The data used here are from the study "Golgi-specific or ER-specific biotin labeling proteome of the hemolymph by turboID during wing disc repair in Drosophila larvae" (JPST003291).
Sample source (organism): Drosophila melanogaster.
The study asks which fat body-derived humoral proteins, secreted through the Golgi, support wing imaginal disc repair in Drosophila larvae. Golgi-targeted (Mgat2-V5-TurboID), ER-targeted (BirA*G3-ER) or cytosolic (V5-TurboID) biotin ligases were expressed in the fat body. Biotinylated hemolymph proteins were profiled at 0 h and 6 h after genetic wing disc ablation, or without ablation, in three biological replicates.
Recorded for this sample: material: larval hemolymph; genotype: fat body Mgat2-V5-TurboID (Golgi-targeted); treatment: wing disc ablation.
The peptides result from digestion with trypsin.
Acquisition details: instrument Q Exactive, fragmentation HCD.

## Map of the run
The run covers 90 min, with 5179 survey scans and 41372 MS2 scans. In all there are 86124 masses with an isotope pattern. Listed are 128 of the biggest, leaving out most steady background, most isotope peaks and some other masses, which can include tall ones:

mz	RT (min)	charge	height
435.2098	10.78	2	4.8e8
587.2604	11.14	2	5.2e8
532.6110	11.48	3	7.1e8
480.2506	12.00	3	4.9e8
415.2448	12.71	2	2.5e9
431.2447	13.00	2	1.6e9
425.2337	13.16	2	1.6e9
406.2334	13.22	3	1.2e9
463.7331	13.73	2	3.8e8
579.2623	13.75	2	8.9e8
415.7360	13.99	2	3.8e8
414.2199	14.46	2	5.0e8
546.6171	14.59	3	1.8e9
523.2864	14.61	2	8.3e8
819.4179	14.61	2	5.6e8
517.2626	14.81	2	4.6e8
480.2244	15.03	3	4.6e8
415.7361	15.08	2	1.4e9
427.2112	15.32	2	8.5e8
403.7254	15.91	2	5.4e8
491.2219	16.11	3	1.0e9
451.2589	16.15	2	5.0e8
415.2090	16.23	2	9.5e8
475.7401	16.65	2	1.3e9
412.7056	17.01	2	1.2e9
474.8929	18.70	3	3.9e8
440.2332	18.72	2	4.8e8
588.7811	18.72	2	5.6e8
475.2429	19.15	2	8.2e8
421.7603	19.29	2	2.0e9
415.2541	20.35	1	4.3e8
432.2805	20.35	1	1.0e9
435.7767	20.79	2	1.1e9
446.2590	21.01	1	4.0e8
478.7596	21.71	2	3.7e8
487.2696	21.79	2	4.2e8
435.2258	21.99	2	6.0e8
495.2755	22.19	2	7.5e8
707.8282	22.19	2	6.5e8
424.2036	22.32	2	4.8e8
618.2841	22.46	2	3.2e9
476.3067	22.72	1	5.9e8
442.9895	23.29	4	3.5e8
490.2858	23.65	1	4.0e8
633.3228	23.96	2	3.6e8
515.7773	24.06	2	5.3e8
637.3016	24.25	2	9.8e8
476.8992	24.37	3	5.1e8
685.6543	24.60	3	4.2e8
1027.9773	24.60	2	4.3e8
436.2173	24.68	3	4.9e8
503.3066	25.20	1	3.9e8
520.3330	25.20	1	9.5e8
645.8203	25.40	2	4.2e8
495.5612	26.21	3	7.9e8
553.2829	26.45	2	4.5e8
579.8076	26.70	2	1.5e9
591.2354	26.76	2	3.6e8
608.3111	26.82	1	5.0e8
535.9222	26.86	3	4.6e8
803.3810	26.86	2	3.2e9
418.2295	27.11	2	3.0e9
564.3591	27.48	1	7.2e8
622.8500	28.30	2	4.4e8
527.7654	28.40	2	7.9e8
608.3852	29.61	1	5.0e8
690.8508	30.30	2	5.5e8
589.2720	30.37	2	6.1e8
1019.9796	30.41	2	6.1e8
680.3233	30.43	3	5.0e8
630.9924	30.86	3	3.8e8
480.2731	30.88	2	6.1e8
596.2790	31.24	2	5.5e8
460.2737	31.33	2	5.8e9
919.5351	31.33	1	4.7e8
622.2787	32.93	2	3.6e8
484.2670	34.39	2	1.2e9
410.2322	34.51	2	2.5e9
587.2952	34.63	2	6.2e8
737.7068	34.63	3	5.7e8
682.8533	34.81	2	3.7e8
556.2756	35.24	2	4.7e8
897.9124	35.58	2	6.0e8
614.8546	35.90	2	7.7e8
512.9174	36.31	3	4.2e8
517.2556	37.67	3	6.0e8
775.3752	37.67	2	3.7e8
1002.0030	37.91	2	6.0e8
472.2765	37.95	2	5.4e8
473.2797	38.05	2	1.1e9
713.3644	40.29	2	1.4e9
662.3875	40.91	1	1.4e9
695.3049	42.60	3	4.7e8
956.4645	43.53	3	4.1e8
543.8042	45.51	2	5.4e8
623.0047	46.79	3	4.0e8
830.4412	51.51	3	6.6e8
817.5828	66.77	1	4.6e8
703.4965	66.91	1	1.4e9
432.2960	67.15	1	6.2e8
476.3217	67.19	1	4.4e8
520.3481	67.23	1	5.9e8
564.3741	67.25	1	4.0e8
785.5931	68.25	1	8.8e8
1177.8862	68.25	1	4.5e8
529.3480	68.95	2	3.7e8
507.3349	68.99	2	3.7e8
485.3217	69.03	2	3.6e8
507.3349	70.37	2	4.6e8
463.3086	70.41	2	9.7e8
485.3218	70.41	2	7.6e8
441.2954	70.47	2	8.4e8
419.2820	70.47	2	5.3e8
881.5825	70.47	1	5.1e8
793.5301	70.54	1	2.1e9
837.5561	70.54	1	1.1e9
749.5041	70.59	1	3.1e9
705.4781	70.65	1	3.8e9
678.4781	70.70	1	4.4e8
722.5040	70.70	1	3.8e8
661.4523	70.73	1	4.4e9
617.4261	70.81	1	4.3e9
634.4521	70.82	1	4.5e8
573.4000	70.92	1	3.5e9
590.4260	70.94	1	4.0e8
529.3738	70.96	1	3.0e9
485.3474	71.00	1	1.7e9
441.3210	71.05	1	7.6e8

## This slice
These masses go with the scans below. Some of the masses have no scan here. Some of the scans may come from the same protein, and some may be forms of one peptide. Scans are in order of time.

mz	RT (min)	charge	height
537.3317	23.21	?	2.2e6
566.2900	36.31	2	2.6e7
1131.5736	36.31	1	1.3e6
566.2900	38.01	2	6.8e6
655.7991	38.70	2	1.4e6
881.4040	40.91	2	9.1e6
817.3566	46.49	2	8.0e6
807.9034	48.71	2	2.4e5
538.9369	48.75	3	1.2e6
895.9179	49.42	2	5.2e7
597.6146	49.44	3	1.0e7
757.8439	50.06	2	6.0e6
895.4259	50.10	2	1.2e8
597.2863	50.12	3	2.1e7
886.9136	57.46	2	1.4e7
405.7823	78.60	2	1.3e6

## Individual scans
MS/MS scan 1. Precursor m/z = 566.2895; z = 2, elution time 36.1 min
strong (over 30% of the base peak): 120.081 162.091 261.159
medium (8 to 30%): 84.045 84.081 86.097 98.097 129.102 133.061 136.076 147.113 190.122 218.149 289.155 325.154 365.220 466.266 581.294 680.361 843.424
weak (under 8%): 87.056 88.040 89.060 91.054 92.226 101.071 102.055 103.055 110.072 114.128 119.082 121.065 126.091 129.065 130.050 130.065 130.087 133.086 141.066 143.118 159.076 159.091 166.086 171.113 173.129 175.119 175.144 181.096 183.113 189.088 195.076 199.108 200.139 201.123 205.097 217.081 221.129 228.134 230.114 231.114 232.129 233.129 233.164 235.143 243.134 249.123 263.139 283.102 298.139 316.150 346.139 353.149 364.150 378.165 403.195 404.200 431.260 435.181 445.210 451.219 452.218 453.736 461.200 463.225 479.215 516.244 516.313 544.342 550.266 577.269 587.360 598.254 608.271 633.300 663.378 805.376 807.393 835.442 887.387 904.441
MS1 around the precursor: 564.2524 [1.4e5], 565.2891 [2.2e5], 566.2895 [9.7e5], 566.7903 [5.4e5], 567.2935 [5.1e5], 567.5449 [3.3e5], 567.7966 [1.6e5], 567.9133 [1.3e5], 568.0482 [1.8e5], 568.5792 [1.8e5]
Likeliest peptide: [Delta:H(2)C(2)]-VYYVDTFAK
Match probability: 85%
Protein: Larval serum protein 1 gamma chain (Lsp1gamma, P11997)
Fragment assignments:
* 147.11 = y1
* 218.15 = y2
* 365.22 = y3
* 466.27 = y4
* 581.29 = y5
* 680.36 = y6
* 843.42 = y7
* 126.09 = b1
* 289.16 = b2
* 452.22 = b3
* 129.10 = y1-H2O
* 130.09 = y1-NH3
* 200.14 = y2-H2O
* 201.12 = y2-NH3
* 98.10 = a1
* 261.16 = a2
* 189.09 = internal-DT-CO
* 217.08 = internal-DT
* 221.13 = internal-TF-CO
* 231.11 = internal-TF-H2O
* 235.14 = internal-YV-CO
* 249.12 = internal-TF
* 263.14 = internal-YV
* 298.14 = internal-VDT-H2O
* 316.15 = internal-VDT
* 346.14 = internal-DTF-H2O
* 364.15 = internal-DTF
* 378.17 = internal-YVD
* 479.22 = internal-YVDT
* 84.08 = K-NH3 immonium
* 88.04 = D immonium
* 120.08 = F immonium
* 136.08 = Y immonium

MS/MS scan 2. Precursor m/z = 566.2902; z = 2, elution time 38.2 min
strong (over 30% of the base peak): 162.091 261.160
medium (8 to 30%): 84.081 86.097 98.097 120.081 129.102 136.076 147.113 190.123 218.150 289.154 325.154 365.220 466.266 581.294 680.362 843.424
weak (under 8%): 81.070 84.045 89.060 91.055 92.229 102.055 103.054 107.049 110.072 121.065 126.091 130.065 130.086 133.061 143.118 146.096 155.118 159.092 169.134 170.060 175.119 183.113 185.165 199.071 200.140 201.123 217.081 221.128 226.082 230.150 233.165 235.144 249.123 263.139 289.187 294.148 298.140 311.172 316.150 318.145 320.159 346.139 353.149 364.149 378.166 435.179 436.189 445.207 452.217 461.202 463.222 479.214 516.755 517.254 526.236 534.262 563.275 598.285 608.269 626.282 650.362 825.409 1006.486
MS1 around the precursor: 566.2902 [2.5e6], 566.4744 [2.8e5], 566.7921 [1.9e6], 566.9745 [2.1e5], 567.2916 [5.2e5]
Same precursor as scan 1, but 2 min later. Shared peaks include that scan's b3, y1, y2, y3, y4, y5, y6 and y7.
Likeliest peptide: [Delta:H(2)C(2)]-VYYVDTFAK
Match probability: 85%
Protein: Larval serum protein 1 gamma chain (Lsp1gamma, P11997)
Fragment assignments:
* 147.11 = y1
* 218.15 = y2
* 365.22 = y3
* 466.27 = y4
* 581.29 = y5
* 680.36 = y6
* 843.42 = y7
* 1006.49 = y8
* 126.09 = b1
* 289.15 = b2
* 452.22 = b3
* 129.10 = y1-H2O
* 130.09 = y1-NH3
* 200.14 = y2-H2O
* 201.12 = y2-NH3
* 825.41 = y7-H2O
* 98.10 = a1
* 261.16 = a2
* 199.07 = internal-DT-H2O
* 217.08 = internal-DT
* 221.13 = internal-TF-CO
* 235.14 = internal-YV-CO
* 249.12 = internal-TF
* 263.14 = internal-YV
* 298.14 = internal-VDT-H2O
* 316.15 = internal-VDT
* 320.16 = internal-TFA
* 346.14 = internal-DTF-H2O
* 364.15 = internal-DTF
* 378.17 = internal-YVD
* 463.22 = internal-VDTF
* 479.21 = internal-YVDT
* 84.08 = K-NH3 immonium
* 120.08 = F immonium
* 136.08 = Y immonium

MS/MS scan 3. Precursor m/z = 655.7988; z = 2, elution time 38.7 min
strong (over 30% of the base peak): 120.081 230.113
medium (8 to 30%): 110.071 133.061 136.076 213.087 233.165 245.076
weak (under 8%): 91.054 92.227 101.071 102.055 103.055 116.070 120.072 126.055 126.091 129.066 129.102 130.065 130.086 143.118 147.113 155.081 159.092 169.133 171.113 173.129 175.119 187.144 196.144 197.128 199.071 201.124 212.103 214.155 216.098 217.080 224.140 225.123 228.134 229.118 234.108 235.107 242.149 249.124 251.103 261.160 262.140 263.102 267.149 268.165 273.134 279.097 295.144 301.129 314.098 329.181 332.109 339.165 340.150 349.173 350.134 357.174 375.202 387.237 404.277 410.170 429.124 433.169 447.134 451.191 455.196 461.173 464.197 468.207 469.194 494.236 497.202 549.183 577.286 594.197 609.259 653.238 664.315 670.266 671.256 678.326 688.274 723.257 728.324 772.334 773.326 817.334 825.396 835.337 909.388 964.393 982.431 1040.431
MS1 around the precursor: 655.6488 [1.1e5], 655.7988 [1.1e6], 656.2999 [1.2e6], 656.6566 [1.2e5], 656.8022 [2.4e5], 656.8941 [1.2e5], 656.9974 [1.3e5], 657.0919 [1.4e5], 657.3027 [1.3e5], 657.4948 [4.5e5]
Likeliest peptide: QIDESDFFVPN
Match probability: 99%
Protein: Larval serum protein 1 gamma chain (Lsp1gamma, P11997)
Fragment assignments:
* 133.06 = y1
* 230.11 = y2
* 329.18 = y3
* 242.15 = b2
* 357.17 = b3
* 688.27 = b6
* 835.34 = b7
* 982.43 = b8
* 212.10 = y2-H2O
* 213.09 = y2-NH3
* 224.14 = b2-H2O
* 225.12 = b2-NH3
* 339.17 = b3-H2O
* 340.15 = b3-NH3
* 468.21 = b4-H2O
* 469.19 = b4-NH3
* 670.27 = b6-H2O
* 671.26 = b6-NH3
* 817.33 = b7-H2O
* 964.39 = b8-H2O
* 101.07 = a1
* 214.16 = a2
* 169.13 = internal-VP-CO
* 197.13 = internal-VP
* 199.07 = internal-ES-H2O
* 201.12 = internal-ID-CO
* 217.08 = internal-ES
* 229.12 = internal-ID
* 235.11 = internal-DF-CO
* 245.08 = internal-DE
* 263.10 = internal-DF
* 267.15 = internal-FF-CO
* 295.14 = internal-FF
* 314.10 = internal-DES-H2O
* 332.11 = internal-DES
* 350.13 = internal-SDF
* 410.17 = internal-DFF
* 447.13 = internal-DESD
* 497.20 = internal-SDFF
* 102.06 = E immonium
* 120.08 = F immonium

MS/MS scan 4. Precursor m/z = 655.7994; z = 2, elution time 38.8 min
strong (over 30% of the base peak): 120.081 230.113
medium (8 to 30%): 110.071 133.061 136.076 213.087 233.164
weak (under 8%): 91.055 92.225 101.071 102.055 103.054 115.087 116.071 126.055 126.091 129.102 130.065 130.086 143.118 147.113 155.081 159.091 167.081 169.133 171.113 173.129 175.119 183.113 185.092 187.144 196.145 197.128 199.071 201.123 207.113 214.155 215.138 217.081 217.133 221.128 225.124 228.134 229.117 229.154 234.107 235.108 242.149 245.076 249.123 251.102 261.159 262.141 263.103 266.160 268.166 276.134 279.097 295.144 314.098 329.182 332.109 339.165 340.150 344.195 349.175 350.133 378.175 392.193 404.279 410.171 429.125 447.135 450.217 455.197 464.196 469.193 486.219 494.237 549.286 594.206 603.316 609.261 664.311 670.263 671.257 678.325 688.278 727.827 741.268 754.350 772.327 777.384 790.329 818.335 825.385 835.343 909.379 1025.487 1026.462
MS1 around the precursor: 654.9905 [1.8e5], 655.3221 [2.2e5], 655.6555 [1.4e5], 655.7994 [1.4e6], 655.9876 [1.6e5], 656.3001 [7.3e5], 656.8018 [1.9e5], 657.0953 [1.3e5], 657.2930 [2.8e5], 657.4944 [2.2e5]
The same precursor as scan 3 and at about the same time. Recurring here: scan 3's b2, b6, b7, y1, y2 and y3.
Likeliest peptide: QIDESDFFVPN
Match probability: 99%
Protein: Larval serum protein 1 gamma chain (Lsp1gamma, P11997)
Fragment assignments:
* 133.06 = y1
* 230.11 = y2
* 329.18 = y3
* 825.39 = y7
* 242.15 = b2
* 486.22 = b4
* 688.28 = b6
* 835.34 = b7
* 213.09 = y2-NH3
* 225.12 = b2-NH3
* 339.17 = b3-H2O
* 340.15 = b3-NH3
* 469.19 = b4-NH3
* 670.26 = b6-H2O
* 671.26 = b6-NH3
* 101.07 = a1
* 214.16 = a2
* 169.13 = internal-VP-CO
* 197.13 = internal-VP
* 199.07 = internal-ES-H2O
* 201.12 = internal-ID-CO
* 217.08 = internal-ES
* 229.12 = internal-ID
* 235.11 = internal-DF-CO
* 245.08 = internal-DE
* 263.10 = internal-DF
* 295.14 = internal-FF
* 314.10 = internal-DES-H2O
* 332.11 = internal-DES
* 344.20 = internal-FVP
* 350.13 = internal-SDF
* 410.17 = internal-DFF
* 447.14 = internal-DESD
* 102.06 = E immonium
* 120.08 = F immonium

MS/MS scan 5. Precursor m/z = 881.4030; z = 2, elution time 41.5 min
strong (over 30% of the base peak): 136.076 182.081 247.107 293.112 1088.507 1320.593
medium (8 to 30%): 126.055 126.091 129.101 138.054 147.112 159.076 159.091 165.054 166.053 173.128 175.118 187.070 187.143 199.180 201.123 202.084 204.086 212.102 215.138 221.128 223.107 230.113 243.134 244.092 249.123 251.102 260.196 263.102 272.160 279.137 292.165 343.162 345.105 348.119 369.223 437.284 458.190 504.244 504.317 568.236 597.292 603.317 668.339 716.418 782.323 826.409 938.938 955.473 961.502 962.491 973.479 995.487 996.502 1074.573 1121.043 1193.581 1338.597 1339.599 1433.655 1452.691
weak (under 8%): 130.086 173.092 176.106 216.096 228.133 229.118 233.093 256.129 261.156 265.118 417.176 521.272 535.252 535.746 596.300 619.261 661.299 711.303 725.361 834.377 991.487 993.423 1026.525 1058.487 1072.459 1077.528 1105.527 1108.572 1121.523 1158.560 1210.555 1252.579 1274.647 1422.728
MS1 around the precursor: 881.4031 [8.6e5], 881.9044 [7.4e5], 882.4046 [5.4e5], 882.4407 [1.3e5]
Likeliest peptide: KYTQFGTFDYSIEY
Match probability: 99%
Protein: Larval serum protein 1 gamma chain (Lsp1gamma, P11997)
Fragment assignments:
* 182.08 = y1
* 292.17 = b2
* 521.27 = b4
* 668.34 = b5
* 725.36 = b6
* 826.41 = b7
* 973.48 = b8
* 1088.51 = b9
* 1338.60 = b11
* 293.11 = y2-H2O
* 504.24 = b4-NH3
* 955.47 = b8-H2O
* 535.75 = b9-H2O++
* 1320.59 = b11-H2O
* 136.08 = Y immonium
* 1339.60 = b11 iso1

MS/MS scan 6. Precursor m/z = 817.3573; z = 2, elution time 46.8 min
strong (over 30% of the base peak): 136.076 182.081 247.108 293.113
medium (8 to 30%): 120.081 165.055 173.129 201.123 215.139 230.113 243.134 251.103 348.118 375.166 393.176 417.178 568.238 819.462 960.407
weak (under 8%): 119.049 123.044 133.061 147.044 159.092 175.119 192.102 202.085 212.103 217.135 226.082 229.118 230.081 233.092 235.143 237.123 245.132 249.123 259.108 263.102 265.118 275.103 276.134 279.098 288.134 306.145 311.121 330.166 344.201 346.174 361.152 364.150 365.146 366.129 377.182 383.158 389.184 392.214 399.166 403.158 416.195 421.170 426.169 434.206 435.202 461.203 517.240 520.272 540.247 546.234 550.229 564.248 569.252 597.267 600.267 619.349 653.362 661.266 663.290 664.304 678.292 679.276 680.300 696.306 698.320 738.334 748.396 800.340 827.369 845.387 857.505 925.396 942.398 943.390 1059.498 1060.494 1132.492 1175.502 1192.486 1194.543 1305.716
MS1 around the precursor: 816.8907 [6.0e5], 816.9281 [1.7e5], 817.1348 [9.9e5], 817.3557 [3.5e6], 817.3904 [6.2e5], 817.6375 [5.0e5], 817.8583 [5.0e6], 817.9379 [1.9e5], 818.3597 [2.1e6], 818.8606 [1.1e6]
Compared with scan 5, the neutral mass is about 128.09 Da lighter. Shared peaks include that scan's y1. Shifted by that mass: that scan's b4 to 393.18 (b3 here), b5 to 540.25 (b4 here), b6 to 597.27 (b5 here), b7 to 698.32 (b6 here), b8 to 845.39 (b7 here).
Likeliest peptide: YTQFGTFDYSIEY
Match probability: 99%
Protein: Larval serum protein 1 gamma chain (Lsp1gamma, P11997)
Fragment assignments:
* 182.08 = y1
* 311.12 = y2
* 265.12 = b2
* 393.18 = b3
* 540.25 = b4
* 597.27 = b5
* 698.32 = b6
* 845.39 = b7
* 960.41 = b8
* 293.11 = y2-H2O
* 247.11 = b2-H2O
* 375.17 = b3-H2O
* 680.30 = b6-H2O
* 827.37 = b7-H2O
* 942.40 = b8-H2O
* 943.39 = b8-NH3
* 1192.49 = b10-H2O
* 237.12 = a2
* 173.13 = internal-SI-CO
* 201.12 = internal-SI
* 212.10 = internal-TQ-H2O
* 215.14 = internal-IE-CO
* 230.11 = internal-TQ
* 233.09 = internal-YS-H2O
* 243.13 = internal-IE
* 249.12 = internal-TF
* 251.10 = internal-YS
* 263.10 = internal-FD
* 276.13 = internal-QF
* 279.10 = internal-DY
* 288.13 = internal-FGT-H2O
* 306.15 = internal-FGT
* 330.17 = internal-SIE
* 348.12 = internal-DYS-H2O
* 364.15 = internal-TFD
* 366.13 = internal-DYS
* 377.18 = internal-TQF
* 421.17 = internal-GTFD
* 426.17 = internal-FDY
* 434.21 = internal-TQFG
* 120.08 = F immonium
* 136.08 = Y immonium

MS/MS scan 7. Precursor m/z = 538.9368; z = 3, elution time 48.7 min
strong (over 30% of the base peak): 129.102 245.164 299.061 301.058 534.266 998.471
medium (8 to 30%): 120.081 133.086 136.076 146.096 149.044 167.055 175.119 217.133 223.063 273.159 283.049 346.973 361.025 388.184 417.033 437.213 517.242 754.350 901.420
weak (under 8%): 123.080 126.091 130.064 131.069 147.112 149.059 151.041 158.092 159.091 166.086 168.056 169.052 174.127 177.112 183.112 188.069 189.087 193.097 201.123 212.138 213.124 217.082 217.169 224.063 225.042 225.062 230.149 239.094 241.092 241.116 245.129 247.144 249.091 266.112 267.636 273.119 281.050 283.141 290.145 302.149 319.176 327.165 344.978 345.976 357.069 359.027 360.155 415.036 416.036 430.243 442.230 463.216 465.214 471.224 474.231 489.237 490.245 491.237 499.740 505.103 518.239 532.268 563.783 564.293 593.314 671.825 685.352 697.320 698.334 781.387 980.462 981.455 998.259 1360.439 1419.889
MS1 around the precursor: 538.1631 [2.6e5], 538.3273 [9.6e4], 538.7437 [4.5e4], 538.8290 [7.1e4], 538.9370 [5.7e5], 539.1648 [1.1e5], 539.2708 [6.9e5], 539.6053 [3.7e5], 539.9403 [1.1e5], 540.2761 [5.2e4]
Likeliest peptide: [Delta:H(2)C(2)]-FVDTKPFGYPFDR
Match probability: 85%
Protein: Larval serum protein 1 gamma chain (Lsp1gamma, P11997)
Fragment assignments:
* 175.12 = y1
* 290.15 = y2
* 437.21 = y3
* 534.27 = y4
* 267.64 = y4++
* 697.32 = y5
* 754.35 = y6
* 901.42 = y7
* 998.47 = y8
* 499.74 = y8++
* 563.78 = y9++
* 671.83 = y11++
* 273.16 = b2
* 388.18 = b3
* 489.24 = b4
* 158.09 = y1-NH3
* 273.12 = y2-NH3
* 517.24 = y4-NH3
* 980.46 = y8-H2O
* 981.46 = y8-NH3
* 471.22 = b4-H2O
* 532.27 = b9-H2O++
* 146.10 = a1
* 245.16 = a2
* 189.09 = internal-DT-CO
* 212.14 = internal-TK-H2O
* 217.08 = internal-DT
* 217.13 = internal-PF-CO
* 230.15 = internal-TK
* 245.13 = internal-PF
* 302.15 = internal-PFG
* 360.16 = internal-PFD
* 430.24 = internal-KPFG
* 442.23 = internal-DTKP
* 465.21 = internal-PFGY
* 120.08 = F immonium
* 136.08 = Y immonium

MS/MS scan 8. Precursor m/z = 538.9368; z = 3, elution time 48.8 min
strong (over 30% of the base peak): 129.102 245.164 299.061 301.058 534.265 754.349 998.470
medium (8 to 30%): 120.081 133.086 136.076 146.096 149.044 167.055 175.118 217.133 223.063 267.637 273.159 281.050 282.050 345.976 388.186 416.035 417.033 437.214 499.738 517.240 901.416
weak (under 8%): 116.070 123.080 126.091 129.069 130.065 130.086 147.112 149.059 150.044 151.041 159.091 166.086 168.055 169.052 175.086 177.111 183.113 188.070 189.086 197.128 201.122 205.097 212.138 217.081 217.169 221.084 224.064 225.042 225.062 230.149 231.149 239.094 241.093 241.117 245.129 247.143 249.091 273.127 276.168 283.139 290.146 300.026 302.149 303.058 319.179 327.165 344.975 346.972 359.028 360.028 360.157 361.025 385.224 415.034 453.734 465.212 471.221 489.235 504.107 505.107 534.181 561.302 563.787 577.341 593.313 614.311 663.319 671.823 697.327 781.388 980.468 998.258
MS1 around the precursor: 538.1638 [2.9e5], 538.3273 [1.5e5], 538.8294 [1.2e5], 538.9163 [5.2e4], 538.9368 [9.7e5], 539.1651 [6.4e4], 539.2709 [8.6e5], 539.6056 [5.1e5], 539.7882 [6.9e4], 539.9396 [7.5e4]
Same precursor as scan 7 and at about the same time. Recurring here: scan 7's y4++, y5, y6, y7, y8, y8++, y9++ and y11++.
Likeliest peptide: [Delta:H(2)C(2)]-FVDTKPFGYPFDR
Match probability: 85%
Protein: Larval serum protein 1 gamma chain (Lsp1gamma, P11997)
Fragment assignments:
* 175.12 = y1
* 290.15 = y2
* 437.21 = y3
* 534.27 = y4
* 267.64 = y4++
* 697.33 = y5
* 754.35 = y6
* 901.42 = y7
* 998.47 = y8
* 499.74 = y8++
* 563.79 = y9++
* 614.31 = y10++
* 671.82 = y11++
* 273.16 = b2
* 388.19 = b3
* 489.24 = b4
* 517.24 = y4-NH3
* 980.47 = y8-H2O
* 471.22 = b4-H2O
* 146.10 = a1
* 245.16 = a2
* 189.09 = internal-DT-CO
* 205.10 = internal-FG
* 212.14 = internal-TK-H2O
* 217.08 = internal-DT
* 217.13 = internal-PF-CO
* 230.15 = internal-TK
* 245.13 = internal-PF
* 302.15 = internal-PFG
* 360.16 = internal-PFD
* 465.21 = internal-PFGY
* 120.08 = F immonium
* 136.08 = Y immonium

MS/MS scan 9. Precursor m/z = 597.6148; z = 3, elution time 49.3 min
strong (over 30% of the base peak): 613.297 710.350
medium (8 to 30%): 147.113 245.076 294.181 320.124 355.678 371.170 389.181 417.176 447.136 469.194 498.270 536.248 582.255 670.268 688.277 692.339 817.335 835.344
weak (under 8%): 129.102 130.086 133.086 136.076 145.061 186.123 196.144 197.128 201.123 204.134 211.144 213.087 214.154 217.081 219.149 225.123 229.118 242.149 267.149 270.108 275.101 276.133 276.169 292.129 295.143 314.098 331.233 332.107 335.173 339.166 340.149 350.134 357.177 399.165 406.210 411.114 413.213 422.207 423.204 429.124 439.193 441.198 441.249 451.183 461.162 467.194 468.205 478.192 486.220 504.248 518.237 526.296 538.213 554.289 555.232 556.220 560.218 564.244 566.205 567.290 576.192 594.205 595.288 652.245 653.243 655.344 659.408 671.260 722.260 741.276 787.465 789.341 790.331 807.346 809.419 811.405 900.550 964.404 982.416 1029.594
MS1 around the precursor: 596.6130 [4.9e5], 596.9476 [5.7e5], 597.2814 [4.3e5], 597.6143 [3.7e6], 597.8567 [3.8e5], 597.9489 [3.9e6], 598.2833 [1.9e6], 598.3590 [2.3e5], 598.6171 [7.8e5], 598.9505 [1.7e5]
Against scan 4, this peptide measures about 480.24 Da heavier. The peaks in common include that scan's b2, b4, b6 and b7. Moved by the same mass: that scan's y1 to 613.30 (y5 here), y2 to 710.35 (y6 here), y3 to 809.42 (y7 here).
Likeliest peptide: QIDESDFFVPN[Deamidated]GFFK
Match probability: 99%
Protein: Larval serum protein 1 gamma chain (Lsp1gamma, P11997)
Fragment assignments:
* 147.11 = y1
* 294.18 = y2
* 441.25 = y3
* 498.27 = y4
* 613.30 = y5
* 710.35 = y6
* 355.68 = y6++
* 809.42 = y7
* 242.15 = b2
* 357.18 = b3
* 486.22 = b4
* 688.28 = b6
* 835.34 = b7
* 982.42 = b8
* 129.10 = y1-H2O
* 130.09 = y1-NH3
* 276.17 = y2-H2O
* 225.12 = b2-NH3
* 339.17 = b3-H2O
* 340.15 = b3-NH3
* 468.21 = b4-H2O
* 469.19 = b4-NH3
* 556.22 = b5-NH3
* 670.27 = b6-H2O
* 817.34 = b7-H2O
* 964.40 = b8-H2O
* 214.15 = a2
* 807.35 = a7
* 197.13 = internal-VP
* 201.12 = internal-ID-CO
* 213.09 = internal-PN[Deamidated]
* 217.08 = internal-ES
* 229.12 = internal-ID
* 245.08 = internal-DE
* 267.15 = internal-FF-CO
* 270.11 = internal-PN[Deamidated]G
* 295.14 = internal-FF
* 314.10 = internal-DES-H2O
* 320.12 = internal-N[Deamidated]GF
* 332.11 = internal-DES
* 350.13 = internal-SDF
* 417.18 = internal-PN[Deamidated]GF
* 447.14 = internal-DESD
* 467.19 = internal-N[Deamidated]GFF
* 564.24 = internal-PN[Deamidated]GFF

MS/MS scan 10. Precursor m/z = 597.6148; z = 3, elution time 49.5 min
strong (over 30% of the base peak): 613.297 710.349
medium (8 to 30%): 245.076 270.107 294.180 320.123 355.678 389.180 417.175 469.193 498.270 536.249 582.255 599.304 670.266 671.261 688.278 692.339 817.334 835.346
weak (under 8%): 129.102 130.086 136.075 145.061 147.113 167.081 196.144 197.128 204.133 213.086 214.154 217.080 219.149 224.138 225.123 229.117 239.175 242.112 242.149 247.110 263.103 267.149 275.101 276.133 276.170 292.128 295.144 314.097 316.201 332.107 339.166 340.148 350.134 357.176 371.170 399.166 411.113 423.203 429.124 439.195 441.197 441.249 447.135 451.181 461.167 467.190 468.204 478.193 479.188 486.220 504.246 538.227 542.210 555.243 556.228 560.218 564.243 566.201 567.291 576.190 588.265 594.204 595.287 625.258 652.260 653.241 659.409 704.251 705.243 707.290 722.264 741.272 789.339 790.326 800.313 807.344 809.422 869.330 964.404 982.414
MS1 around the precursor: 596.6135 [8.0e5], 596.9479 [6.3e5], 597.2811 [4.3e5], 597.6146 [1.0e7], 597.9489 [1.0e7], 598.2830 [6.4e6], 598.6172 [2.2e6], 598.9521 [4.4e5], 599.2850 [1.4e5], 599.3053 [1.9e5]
Same precursor as scan 9 and at about the same time. The peaks in common include that scan's y1, y2, y3, y4, y5, y6, y6++ and y7.
Likeliest peptide: QIDESDFFVPN[Deamidated]GFFK
Match probability: 99%
Protein: Larval serum protein 1 gamma chain (Lsp1gamma, P11997)
Fragment assignments:
* 147.11 = y1
* 294.18 = y2
* 441.25 = y3
* 498.27 = y4
* 613.30 = y5
* 710.35 = y6
* 355.68 = y6++
* 809.42 = y7
* 242.15 = b2
* 357.18 = b3
* 486.22 = b4
* 688.28 = b6
* 835.35 = b7
* 982.41 = b8
* 129.10 = y1-H2O
* 130.09 = y1-NH3
* 276.17 = y2-H2O
* 224.14 = b2-H2O
* 225.12 = b2-NH3
* 339.17 = b3-H2O
* 340.15 = b3-NH3
* 468.20 = b4-H2O
* 469.19 = b4-NH3
* 555.24 = b5-H2O
* 556.23 = b5-NH3
* 670.27 = b6-H2O
* 817.33 = b7-H2O
* 964.40 = b8-H2O
* 214.15 = a2
* 197.13 = internal-VP
* 213.09 = internal-PN[Deamidated]
* 217.08 = internal-ES
* 229.12 = internal-ID
* 245.08 = internal-DE
* 263.10 = internal-DF
* 267.15 = internal-FF-CO
* 270.11 = internal-PN[Deamidated]G
* 295.14 = internal-FF
* 314.10 = internal-DES-H2O
* 320.12 = internal-N[Deamidated]GF
* 332.11 = internal-DES
* 350.13 = internal-SDF
* 417.18 = internal-PN[Deamidated]GF
* 447.14 = internal-DESD
* 467.19 = internal-N[Deamidated]GFF
* 564.24 = internal-PN[Deamidated]GFF

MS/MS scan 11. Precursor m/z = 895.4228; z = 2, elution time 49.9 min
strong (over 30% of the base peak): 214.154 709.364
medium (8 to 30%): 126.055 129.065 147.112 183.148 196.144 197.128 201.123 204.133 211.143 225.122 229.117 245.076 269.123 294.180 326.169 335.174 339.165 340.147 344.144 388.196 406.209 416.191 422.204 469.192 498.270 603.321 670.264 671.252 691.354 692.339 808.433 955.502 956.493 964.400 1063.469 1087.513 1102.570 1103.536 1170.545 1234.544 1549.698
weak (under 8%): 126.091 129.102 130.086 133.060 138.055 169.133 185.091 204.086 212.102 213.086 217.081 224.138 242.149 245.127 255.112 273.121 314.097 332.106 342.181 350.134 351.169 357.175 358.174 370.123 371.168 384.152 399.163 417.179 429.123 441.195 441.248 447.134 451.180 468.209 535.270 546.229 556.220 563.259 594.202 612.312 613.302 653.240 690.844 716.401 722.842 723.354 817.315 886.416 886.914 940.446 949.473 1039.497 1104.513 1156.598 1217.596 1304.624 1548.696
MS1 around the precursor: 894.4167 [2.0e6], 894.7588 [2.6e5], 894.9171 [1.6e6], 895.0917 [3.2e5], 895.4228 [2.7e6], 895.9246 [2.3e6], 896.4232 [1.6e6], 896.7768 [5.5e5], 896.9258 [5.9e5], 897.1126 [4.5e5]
Relative to scan 9, the neutral mass is about 0.99 Da lighter. The peaks in common include that scan's b2, b3, y1, y2, y3 and y4. Moved by the same mass: scan 9's y5 to 612.31, y6 to 709.36, y7 to 808.43.
Likeliest peptide: QIDESDFFVPNGFFK
Match probability: 99%
Protein: Larval serum protein 1 gamma chain (Lsp1gamma, P11997)
Fragment assignments:
* 147.11 = y1
* 294.18 = y2
* 441.25 = y3
* 498.27 = y4
* 612.31 = y5
* 709.36 = y6
* 808.43 = y7
* 955.50 = y8
* 1102.57 = y9
* 1217.60 = y10
* 1304.62 = y11
* 1548.70 = y13
* 242.15 = b2
* 357.18 = b3
* 129.10 = y1-H2O
* 130.09 = y1-NH3
* 692.34 = y6-NH3
* 224.14 = b2-H2O
* 225.12 = b2-NH3
* 339.17 = b3-H2O
* 340.15 = b3-NH3
* 468.21 = b4-H2O
* 469.19 = b4-NH3
* 556.22 = b5-NH3
* 670.26 = b6-H2O
* 671.25 = b6-NH3
* 964.40 = b8-H2O
* 1063.47 = b9-H2O
* 214.15 = a2
* 886.42 = p-H2O++
* 886.91 = p-NH3++
* 169.13 = internal-VP-CO
* 197.13 = internal-VP
* 212.10 = internal-PN
* 217.08 = internal-ES
* 245.08 = internal-DE
* 269.12 = internal-PNG
* 314.10 = internal-DES-H2O
* 332.11 = internal-DES
* 350.13 = internal-SDF
* 416.19 = internal-PNGF
* 447.13 = internal-DESD
* 563.26 = internal-PNGFF
* 1549.70 = y13 iso1
Likely interfering peptide: VEDPLM[Oxidation]FEEYIAMGK/2 at m/z 894.42, with y2 204.13, b2 229.12, y3 335.17, b3 344.14, y4 406.21, b4 441.20, y8 940.45, y9 1087.51, y10 1234.54

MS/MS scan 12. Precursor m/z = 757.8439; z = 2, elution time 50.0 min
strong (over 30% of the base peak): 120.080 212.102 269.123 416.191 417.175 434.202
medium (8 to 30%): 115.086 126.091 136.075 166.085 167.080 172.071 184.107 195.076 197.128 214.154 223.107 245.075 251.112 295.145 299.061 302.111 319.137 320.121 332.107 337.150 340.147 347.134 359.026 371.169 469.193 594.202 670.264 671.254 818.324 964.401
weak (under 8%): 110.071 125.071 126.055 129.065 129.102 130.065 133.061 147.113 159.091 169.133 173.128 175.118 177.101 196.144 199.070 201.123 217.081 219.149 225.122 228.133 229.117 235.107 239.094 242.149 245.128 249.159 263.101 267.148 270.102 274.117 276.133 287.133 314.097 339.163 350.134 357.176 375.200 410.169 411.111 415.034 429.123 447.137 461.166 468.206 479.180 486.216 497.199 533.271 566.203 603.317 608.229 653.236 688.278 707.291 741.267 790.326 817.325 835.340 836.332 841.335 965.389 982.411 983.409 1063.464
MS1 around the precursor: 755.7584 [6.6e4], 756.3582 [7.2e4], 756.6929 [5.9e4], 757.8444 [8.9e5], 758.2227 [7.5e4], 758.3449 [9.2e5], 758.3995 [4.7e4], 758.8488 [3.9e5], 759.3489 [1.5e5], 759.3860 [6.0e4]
Against scan 4, the neutral mass is about 204.09 Da heavier. The peaks in common include that scan's b2, b4, b6 and b7. Shifted by that mass: scan 4's y1 to 337.15 (y3 here), y2 to 434.20 (y4 here), y3 to 533.27 (y5 here).
Likeliest peptide: QIDESDFFVPNGF
Match probability: 99%
Protein: Larval serum protein 1 gamma chain (Lsp1gamma, P11997)
Fragment assignments:
* 166.09 = y1
* 223.11 = y2
* 337.15 = y3
* 434.20 = y4
* 533.27 = y5
* 242.15 = b2
* 357.18 = b3
* 486.22 = b4
* 688.28 = b6
* 835.34 = b7
* 982.41 = b8
* 319.14 = y3-H2O
* 320.12 = y3-NH3
* 416.19 = y4-H2O
* 417.18 = y4-NH3
* 225.12 = b2-NH3
* 339.16 = b3-H2O
* 340.15 = b3-NH3
* 468.21 = b4-H2O
* 469.19 = b4-NH3
* 670.26 = b6-H2O
* 671.25 = b6-NH3
* 818.32 = b7-NH3
* 964.40 = b8-H2O
* 965.39 = b8-NH3
* 1063.46 = b9-H2O
* 214.15 = a2
* 269.12 = internal-PNG
* 314.10 = internal-DES-H2O
* 332.11 = internal-DES
* 350.13 = internal-SDF
* 410.17 = internal-DFF
* 447.14 = internal-DESD
* 479.18 = internal-ESDF
* 497.20 = internal-SDFF
* 120.08 = F immonium

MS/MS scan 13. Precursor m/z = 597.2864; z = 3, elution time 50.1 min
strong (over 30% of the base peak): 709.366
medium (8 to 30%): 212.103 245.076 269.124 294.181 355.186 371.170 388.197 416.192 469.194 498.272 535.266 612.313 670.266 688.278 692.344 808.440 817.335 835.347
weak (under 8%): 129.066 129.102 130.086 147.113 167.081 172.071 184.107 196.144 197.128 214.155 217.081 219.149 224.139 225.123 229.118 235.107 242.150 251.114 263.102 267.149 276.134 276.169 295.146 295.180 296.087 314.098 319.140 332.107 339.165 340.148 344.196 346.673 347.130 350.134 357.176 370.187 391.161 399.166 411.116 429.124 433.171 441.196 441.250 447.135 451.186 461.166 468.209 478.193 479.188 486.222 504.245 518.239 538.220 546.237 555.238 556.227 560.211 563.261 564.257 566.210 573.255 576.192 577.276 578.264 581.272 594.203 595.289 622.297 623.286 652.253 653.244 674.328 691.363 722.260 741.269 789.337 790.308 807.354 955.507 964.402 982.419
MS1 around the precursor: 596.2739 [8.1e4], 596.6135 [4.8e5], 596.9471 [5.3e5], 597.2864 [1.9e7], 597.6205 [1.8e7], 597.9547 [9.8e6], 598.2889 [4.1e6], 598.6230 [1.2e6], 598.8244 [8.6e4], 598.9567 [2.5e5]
The same neutral mass as scan 11, at another charge and at about the same time. The peaks in common include scan 11's y1, y2, y3, y4, y5, y6, y7 and y8.
Likeliest peptide: QIDESDFFVPNGFFK
Match probability: 99%
Protein: Larval serum protein 1 gamma chain (Lsp1gamma, P11997)
Fragment assignments:
* 147.11 = y1
* 294.18 = y2
* 441.25 = y3
* 498.27 = y4
* 612.31 = y5
* 709.37 = y6
* 355.19 = y6++
* 808.44 = y7
* 955.51 = y8
* 242.15 = b2
* 357.18 = b3
* 486.22 = b4
* 573.26 = b5
* 688.28 = b6
* 835.35 = b7
* 982.42 = b8
* 129.10 = y1-H2O
* 130.09 = y1-NH3
* 276.17 = y2-H2O
* 595.29 = y5-NH3
* 692.34 = y6-NH3
* 346.67 = y6-NH3++
* 224.14 = b2-H2O
* 225.12 = b2-NH3
* 339.17 = b3-H2O
* 340.15 = b3-NH3
* 468.21 = b4-H2O
* 469.19 = b4-NH3
* 555.24 = b5-H2O
* 556.23 = b5-NH3
* 670.27 = b6-H2O
* 817.34 = b7-H2O
* 964.40 = b8-H2O
* 214.16 = a2
* 807.35 = a7
* 172.07 = internal-NG
* 184.11 = internal-PN-CO
* 197.13 = internal-VP
* 212.10 = internal-PN
* 217.08 = internal-ES
* 229.12 = internal-ID
* 235.11 = internal-DF-CO
* 245.08 = internal-DE
* 263.10 = internal-DF
* 267.15 = internal-FF-CO
* 269.12 = internal-PNG
* 295.15 = internal-FF
* 314.10 = internal-DES-H2O
* 319.14 = internal-NGF
* 332.11 = internal-DES
* 344.20 = internal-FVP
* 350.13 = internal-SDF
* 416.19 = internal-PNGF
* 447.14 = internal-DESD
* 563.26 = internal-PNGFF

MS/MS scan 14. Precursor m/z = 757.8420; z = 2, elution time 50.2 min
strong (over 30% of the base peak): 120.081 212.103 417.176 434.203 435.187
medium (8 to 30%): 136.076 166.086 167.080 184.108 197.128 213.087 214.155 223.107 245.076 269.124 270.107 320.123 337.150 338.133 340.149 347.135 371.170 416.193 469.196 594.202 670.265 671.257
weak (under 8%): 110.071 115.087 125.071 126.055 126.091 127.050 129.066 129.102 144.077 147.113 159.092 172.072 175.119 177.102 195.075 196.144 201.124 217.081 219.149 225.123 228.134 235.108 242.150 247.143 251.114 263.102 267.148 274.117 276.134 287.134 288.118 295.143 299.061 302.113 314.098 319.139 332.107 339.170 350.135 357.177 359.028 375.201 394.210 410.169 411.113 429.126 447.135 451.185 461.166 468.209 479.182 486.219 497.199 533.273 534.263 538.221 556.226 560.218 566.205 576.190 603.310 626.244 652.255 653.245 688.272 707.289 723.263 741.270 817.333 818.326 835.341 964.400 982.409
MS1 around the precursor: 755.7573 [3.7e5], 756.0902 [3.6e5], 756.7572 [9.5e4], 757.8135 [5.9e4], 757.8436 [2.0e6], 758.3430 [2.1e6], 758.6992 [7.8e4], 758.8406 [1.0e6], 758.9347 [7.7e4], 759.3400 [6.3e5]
The same precursor as scan 12 and at about the same time. Recurring here: that scan's b6, b7, b8, y1, y2, y3, y4 and y5.
Likeliest peptide: QIDESDFFVPNGF
Match probability: 99%
Protein: Larval serum protein 1 gamma chain (Lsp1gamma, P11997)
Fragment assignments:
* 166.09 = y1
* 223.11 = y2
* 337.15 = y3
* 434.20 = y4
* 533.27 = y5
* 242.15 = b2
* 357.18 = b3
* 486.22 = b4
* 688.27 = b6
* 835.34 = b7
* 982.41 = b8
* 319.14 = y3-H2O
* 320.12 = y3-NH3
* 416.19 = y4-H2O
* 417.18 = y4-NH3
* 225.12 = b2-NH3
* 340.15 = b3-NH3
* 468.21 = b4-H2O
* 469.20 = b4-NH3
* 556.23 = b5-NH3
* 670.27 = b6-H2O
* 671.26 = b6-NH3
* 817.33 = b7-H2O
* 818.33 = b7-NH3
* 964.40 = b8-H2O
* 214.16 = a2
* 269.12 = internal-PNG
* 314.10 = internal-DES-H2O
* 332.11 = internal-DES
* 350.14 = internal-SDF
* 394.21 = internal-FFV
* 410.17 = internal-DFF
* 447.14 = internal-DESD
* 497.20 = internal-SDFF
* 120.08 = F immonium

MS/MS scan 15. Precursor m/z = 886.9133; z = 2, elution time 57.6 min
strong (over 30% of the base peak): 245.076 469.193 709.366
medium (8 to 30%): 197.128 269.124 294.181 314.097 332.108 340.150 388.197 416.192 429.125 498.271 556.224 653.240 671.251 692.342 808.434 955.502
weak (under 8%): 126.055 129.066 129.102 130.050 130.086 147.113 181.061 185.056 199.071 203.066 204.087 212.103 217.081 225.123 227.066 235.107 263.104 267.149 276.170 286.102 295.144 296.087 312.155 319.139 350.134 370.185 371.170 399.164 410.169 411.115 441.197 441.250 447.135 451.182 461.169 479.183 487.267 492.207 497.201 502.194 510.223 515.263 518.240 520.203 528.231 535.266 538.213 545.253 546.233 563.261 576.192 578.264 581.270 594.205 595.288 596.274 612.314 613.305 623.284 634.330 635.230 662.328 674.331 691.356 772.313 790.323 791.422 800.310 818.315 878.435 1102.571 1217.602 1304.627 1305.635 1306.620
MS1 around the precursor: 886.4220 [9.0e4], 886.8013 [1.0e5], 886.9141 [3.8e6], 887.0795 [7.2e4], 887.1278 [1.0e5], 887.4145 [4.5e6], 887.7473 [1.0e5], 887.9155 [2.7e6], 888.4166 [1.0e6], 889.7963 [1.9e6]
Relative to scan 11, this peptide measures about 17.02 Da lighter. Recurring here: scan 11's y4, y5, y6, y7, y8, y9, y10 and y11. Shifted by that mass: scan 11's b2 to 225.12, b3 to 340.15.
Likeliest peptide: [Gln->pyro-Glu]-QIDESDFFVPNGFFK
Match probability: 99%
Protein: Larval serum protein 1 gamma chain (Lsp1gamma, P11997)
Fragment assignments:
* 147.11 = y1
* 294.18 = y2
* 441.25 = y3
* 498.27 = y4
* 612.31 = y5
* 709.37 = y6
* 808.43 = y7
* 955.50 = y8
* 1102.57 = y9
* 1217.60 = y10
* 1304.63 = y11
* 225.12 = b2
* 340.15 = b3
* 469.19 = b4
* 556.22 = b5
* 671.25 = b6
* 818.32 = b7
* 129.10 = y1-H2O
* 130.09 = y1-NH3
* 276.17 = y2-H2O
* 595.29 = y5-NH3
* 692.34 = y6-NH3
* 451.18 = b4-H2O
* 538.21 = b5-H2O
* 653.24 = b6-H2O
* 800.31 = b7-H2O
* 197.13 = a2
* 312.16 = a3
* 441.20 = a4
* 528.23 = a5
* 790.32 = a7
* 185.06 = internal-SD-H2O
* 199.07 = internal-ES-H2O
* 203.07 = internal-SD
* 212.10 = internal-PN
* 217.08 = internal-ES
* 227.07 = internal-DE-H2O
* 235.11 = internal-DF-CO
* 245.08 = internal-DE
* 263.10 = internal-DF
* 267.15 = internal-FF-CO
* 269.12 = internal-PNG
* 295.14 = internal-FF
* 314.10 = internal-DES-H2O
* 319.14 = internal-NGF
* 332.11 = internal-DES
* 350.13 = internal-SDF
* 410.17 = internal-DFF
* 416.19 = internal-PNGF
* 447.14 = internal-DESD
* 497.20 = internal-SDFF
* 563.26 = internal-PNGFF
* 1305.64 = y11 iso1

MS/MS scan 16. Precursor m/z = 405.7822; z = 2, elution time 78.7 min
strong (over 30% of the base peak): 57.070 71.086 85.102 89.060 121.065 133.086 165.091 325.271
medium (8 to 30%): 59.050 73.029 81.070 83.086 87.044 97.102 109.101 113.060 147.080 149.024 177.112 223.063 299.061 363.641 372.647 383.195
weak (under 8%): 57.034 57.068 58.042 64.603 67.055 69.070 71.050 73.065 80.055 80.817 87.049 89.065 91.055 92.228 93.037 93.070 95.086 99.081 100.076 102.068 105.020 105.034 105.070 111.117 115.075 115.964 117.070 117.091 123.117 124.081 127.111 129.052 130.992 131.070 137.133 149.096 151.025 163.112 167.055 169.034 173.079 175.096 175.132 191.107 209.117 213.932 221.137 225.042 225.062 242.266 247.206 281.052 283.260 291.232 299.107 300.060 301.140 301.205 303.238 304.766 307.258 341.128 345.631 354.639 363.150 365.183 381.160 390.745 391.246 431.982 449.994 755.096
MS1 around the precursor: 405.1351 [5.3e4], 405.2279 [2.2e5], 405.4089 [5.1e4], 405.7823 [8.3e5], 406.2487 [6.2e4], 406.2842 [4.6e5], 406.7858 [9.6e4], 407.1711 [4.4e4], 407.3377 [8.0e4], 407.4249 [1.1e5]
Likeliest peptide: no peptide assigned

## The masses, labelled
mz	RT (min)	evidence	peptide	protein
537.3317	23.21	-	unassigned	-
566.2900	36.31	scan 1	[Delta:H(2)C(2)]-VYYVDTFAK	Lsp1gamma
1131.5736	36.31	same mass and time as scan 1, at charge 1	[Delta:H(2)C(2)]-VYYVDTFAK	Lsp1gamma
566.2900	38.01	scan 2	[Delta:H(2)C(2)]-VYYVDTFAK	Lsp1gamma
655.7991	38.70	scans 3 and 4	QIDESDFFVPN	Lsp1gamma
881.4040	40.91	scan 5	KYTQFGTFDYSIEY	Lsp1gamma
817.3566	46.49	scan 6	YTQFGTFDYSIEY	Lsp1gamma
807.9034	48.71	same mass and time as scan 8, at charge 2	[Delta:H(2)C(2)]-FVDTKPFGYPFDR	Lsp1gamma
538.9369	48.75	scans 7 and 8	[Delta:H(2)C(2)]-FVDTKPFGYPFDR	Lsp1gamma
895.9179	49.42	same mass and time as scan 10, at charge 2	QIDESDFFVPN[Deamidated]GFFK	Lsp1gamma
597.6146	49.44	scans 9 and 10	QIDESDFFVPN[Deamidated]GFFK	Lsp1gamma
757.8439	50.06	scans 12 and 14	QIDESDFFVPNGF	Lsp1gamma
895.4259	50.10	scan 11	QIDESDFFVPNGFFK	Lsp1gamma
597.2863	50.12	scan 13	QIDESDFFVPNGFFK	Lsp1gamma
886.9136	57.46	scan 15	[Gln->pyro-Glu]-QIDESDFFVPNGFFK	Lsp1gamma
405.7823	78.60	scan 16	unassigned	-

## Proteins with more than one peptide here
- Scans 1, 2, 3, 4, 5, 6, 7, 8, 9, 10, 11, 12, 13, 14 and 15: 7 peptides of Larval serum protein 1 gamma chain (Lsp1gamma, P11997). These scans cover residues 715-742, 746-754 and 759-772 of its 772 residues.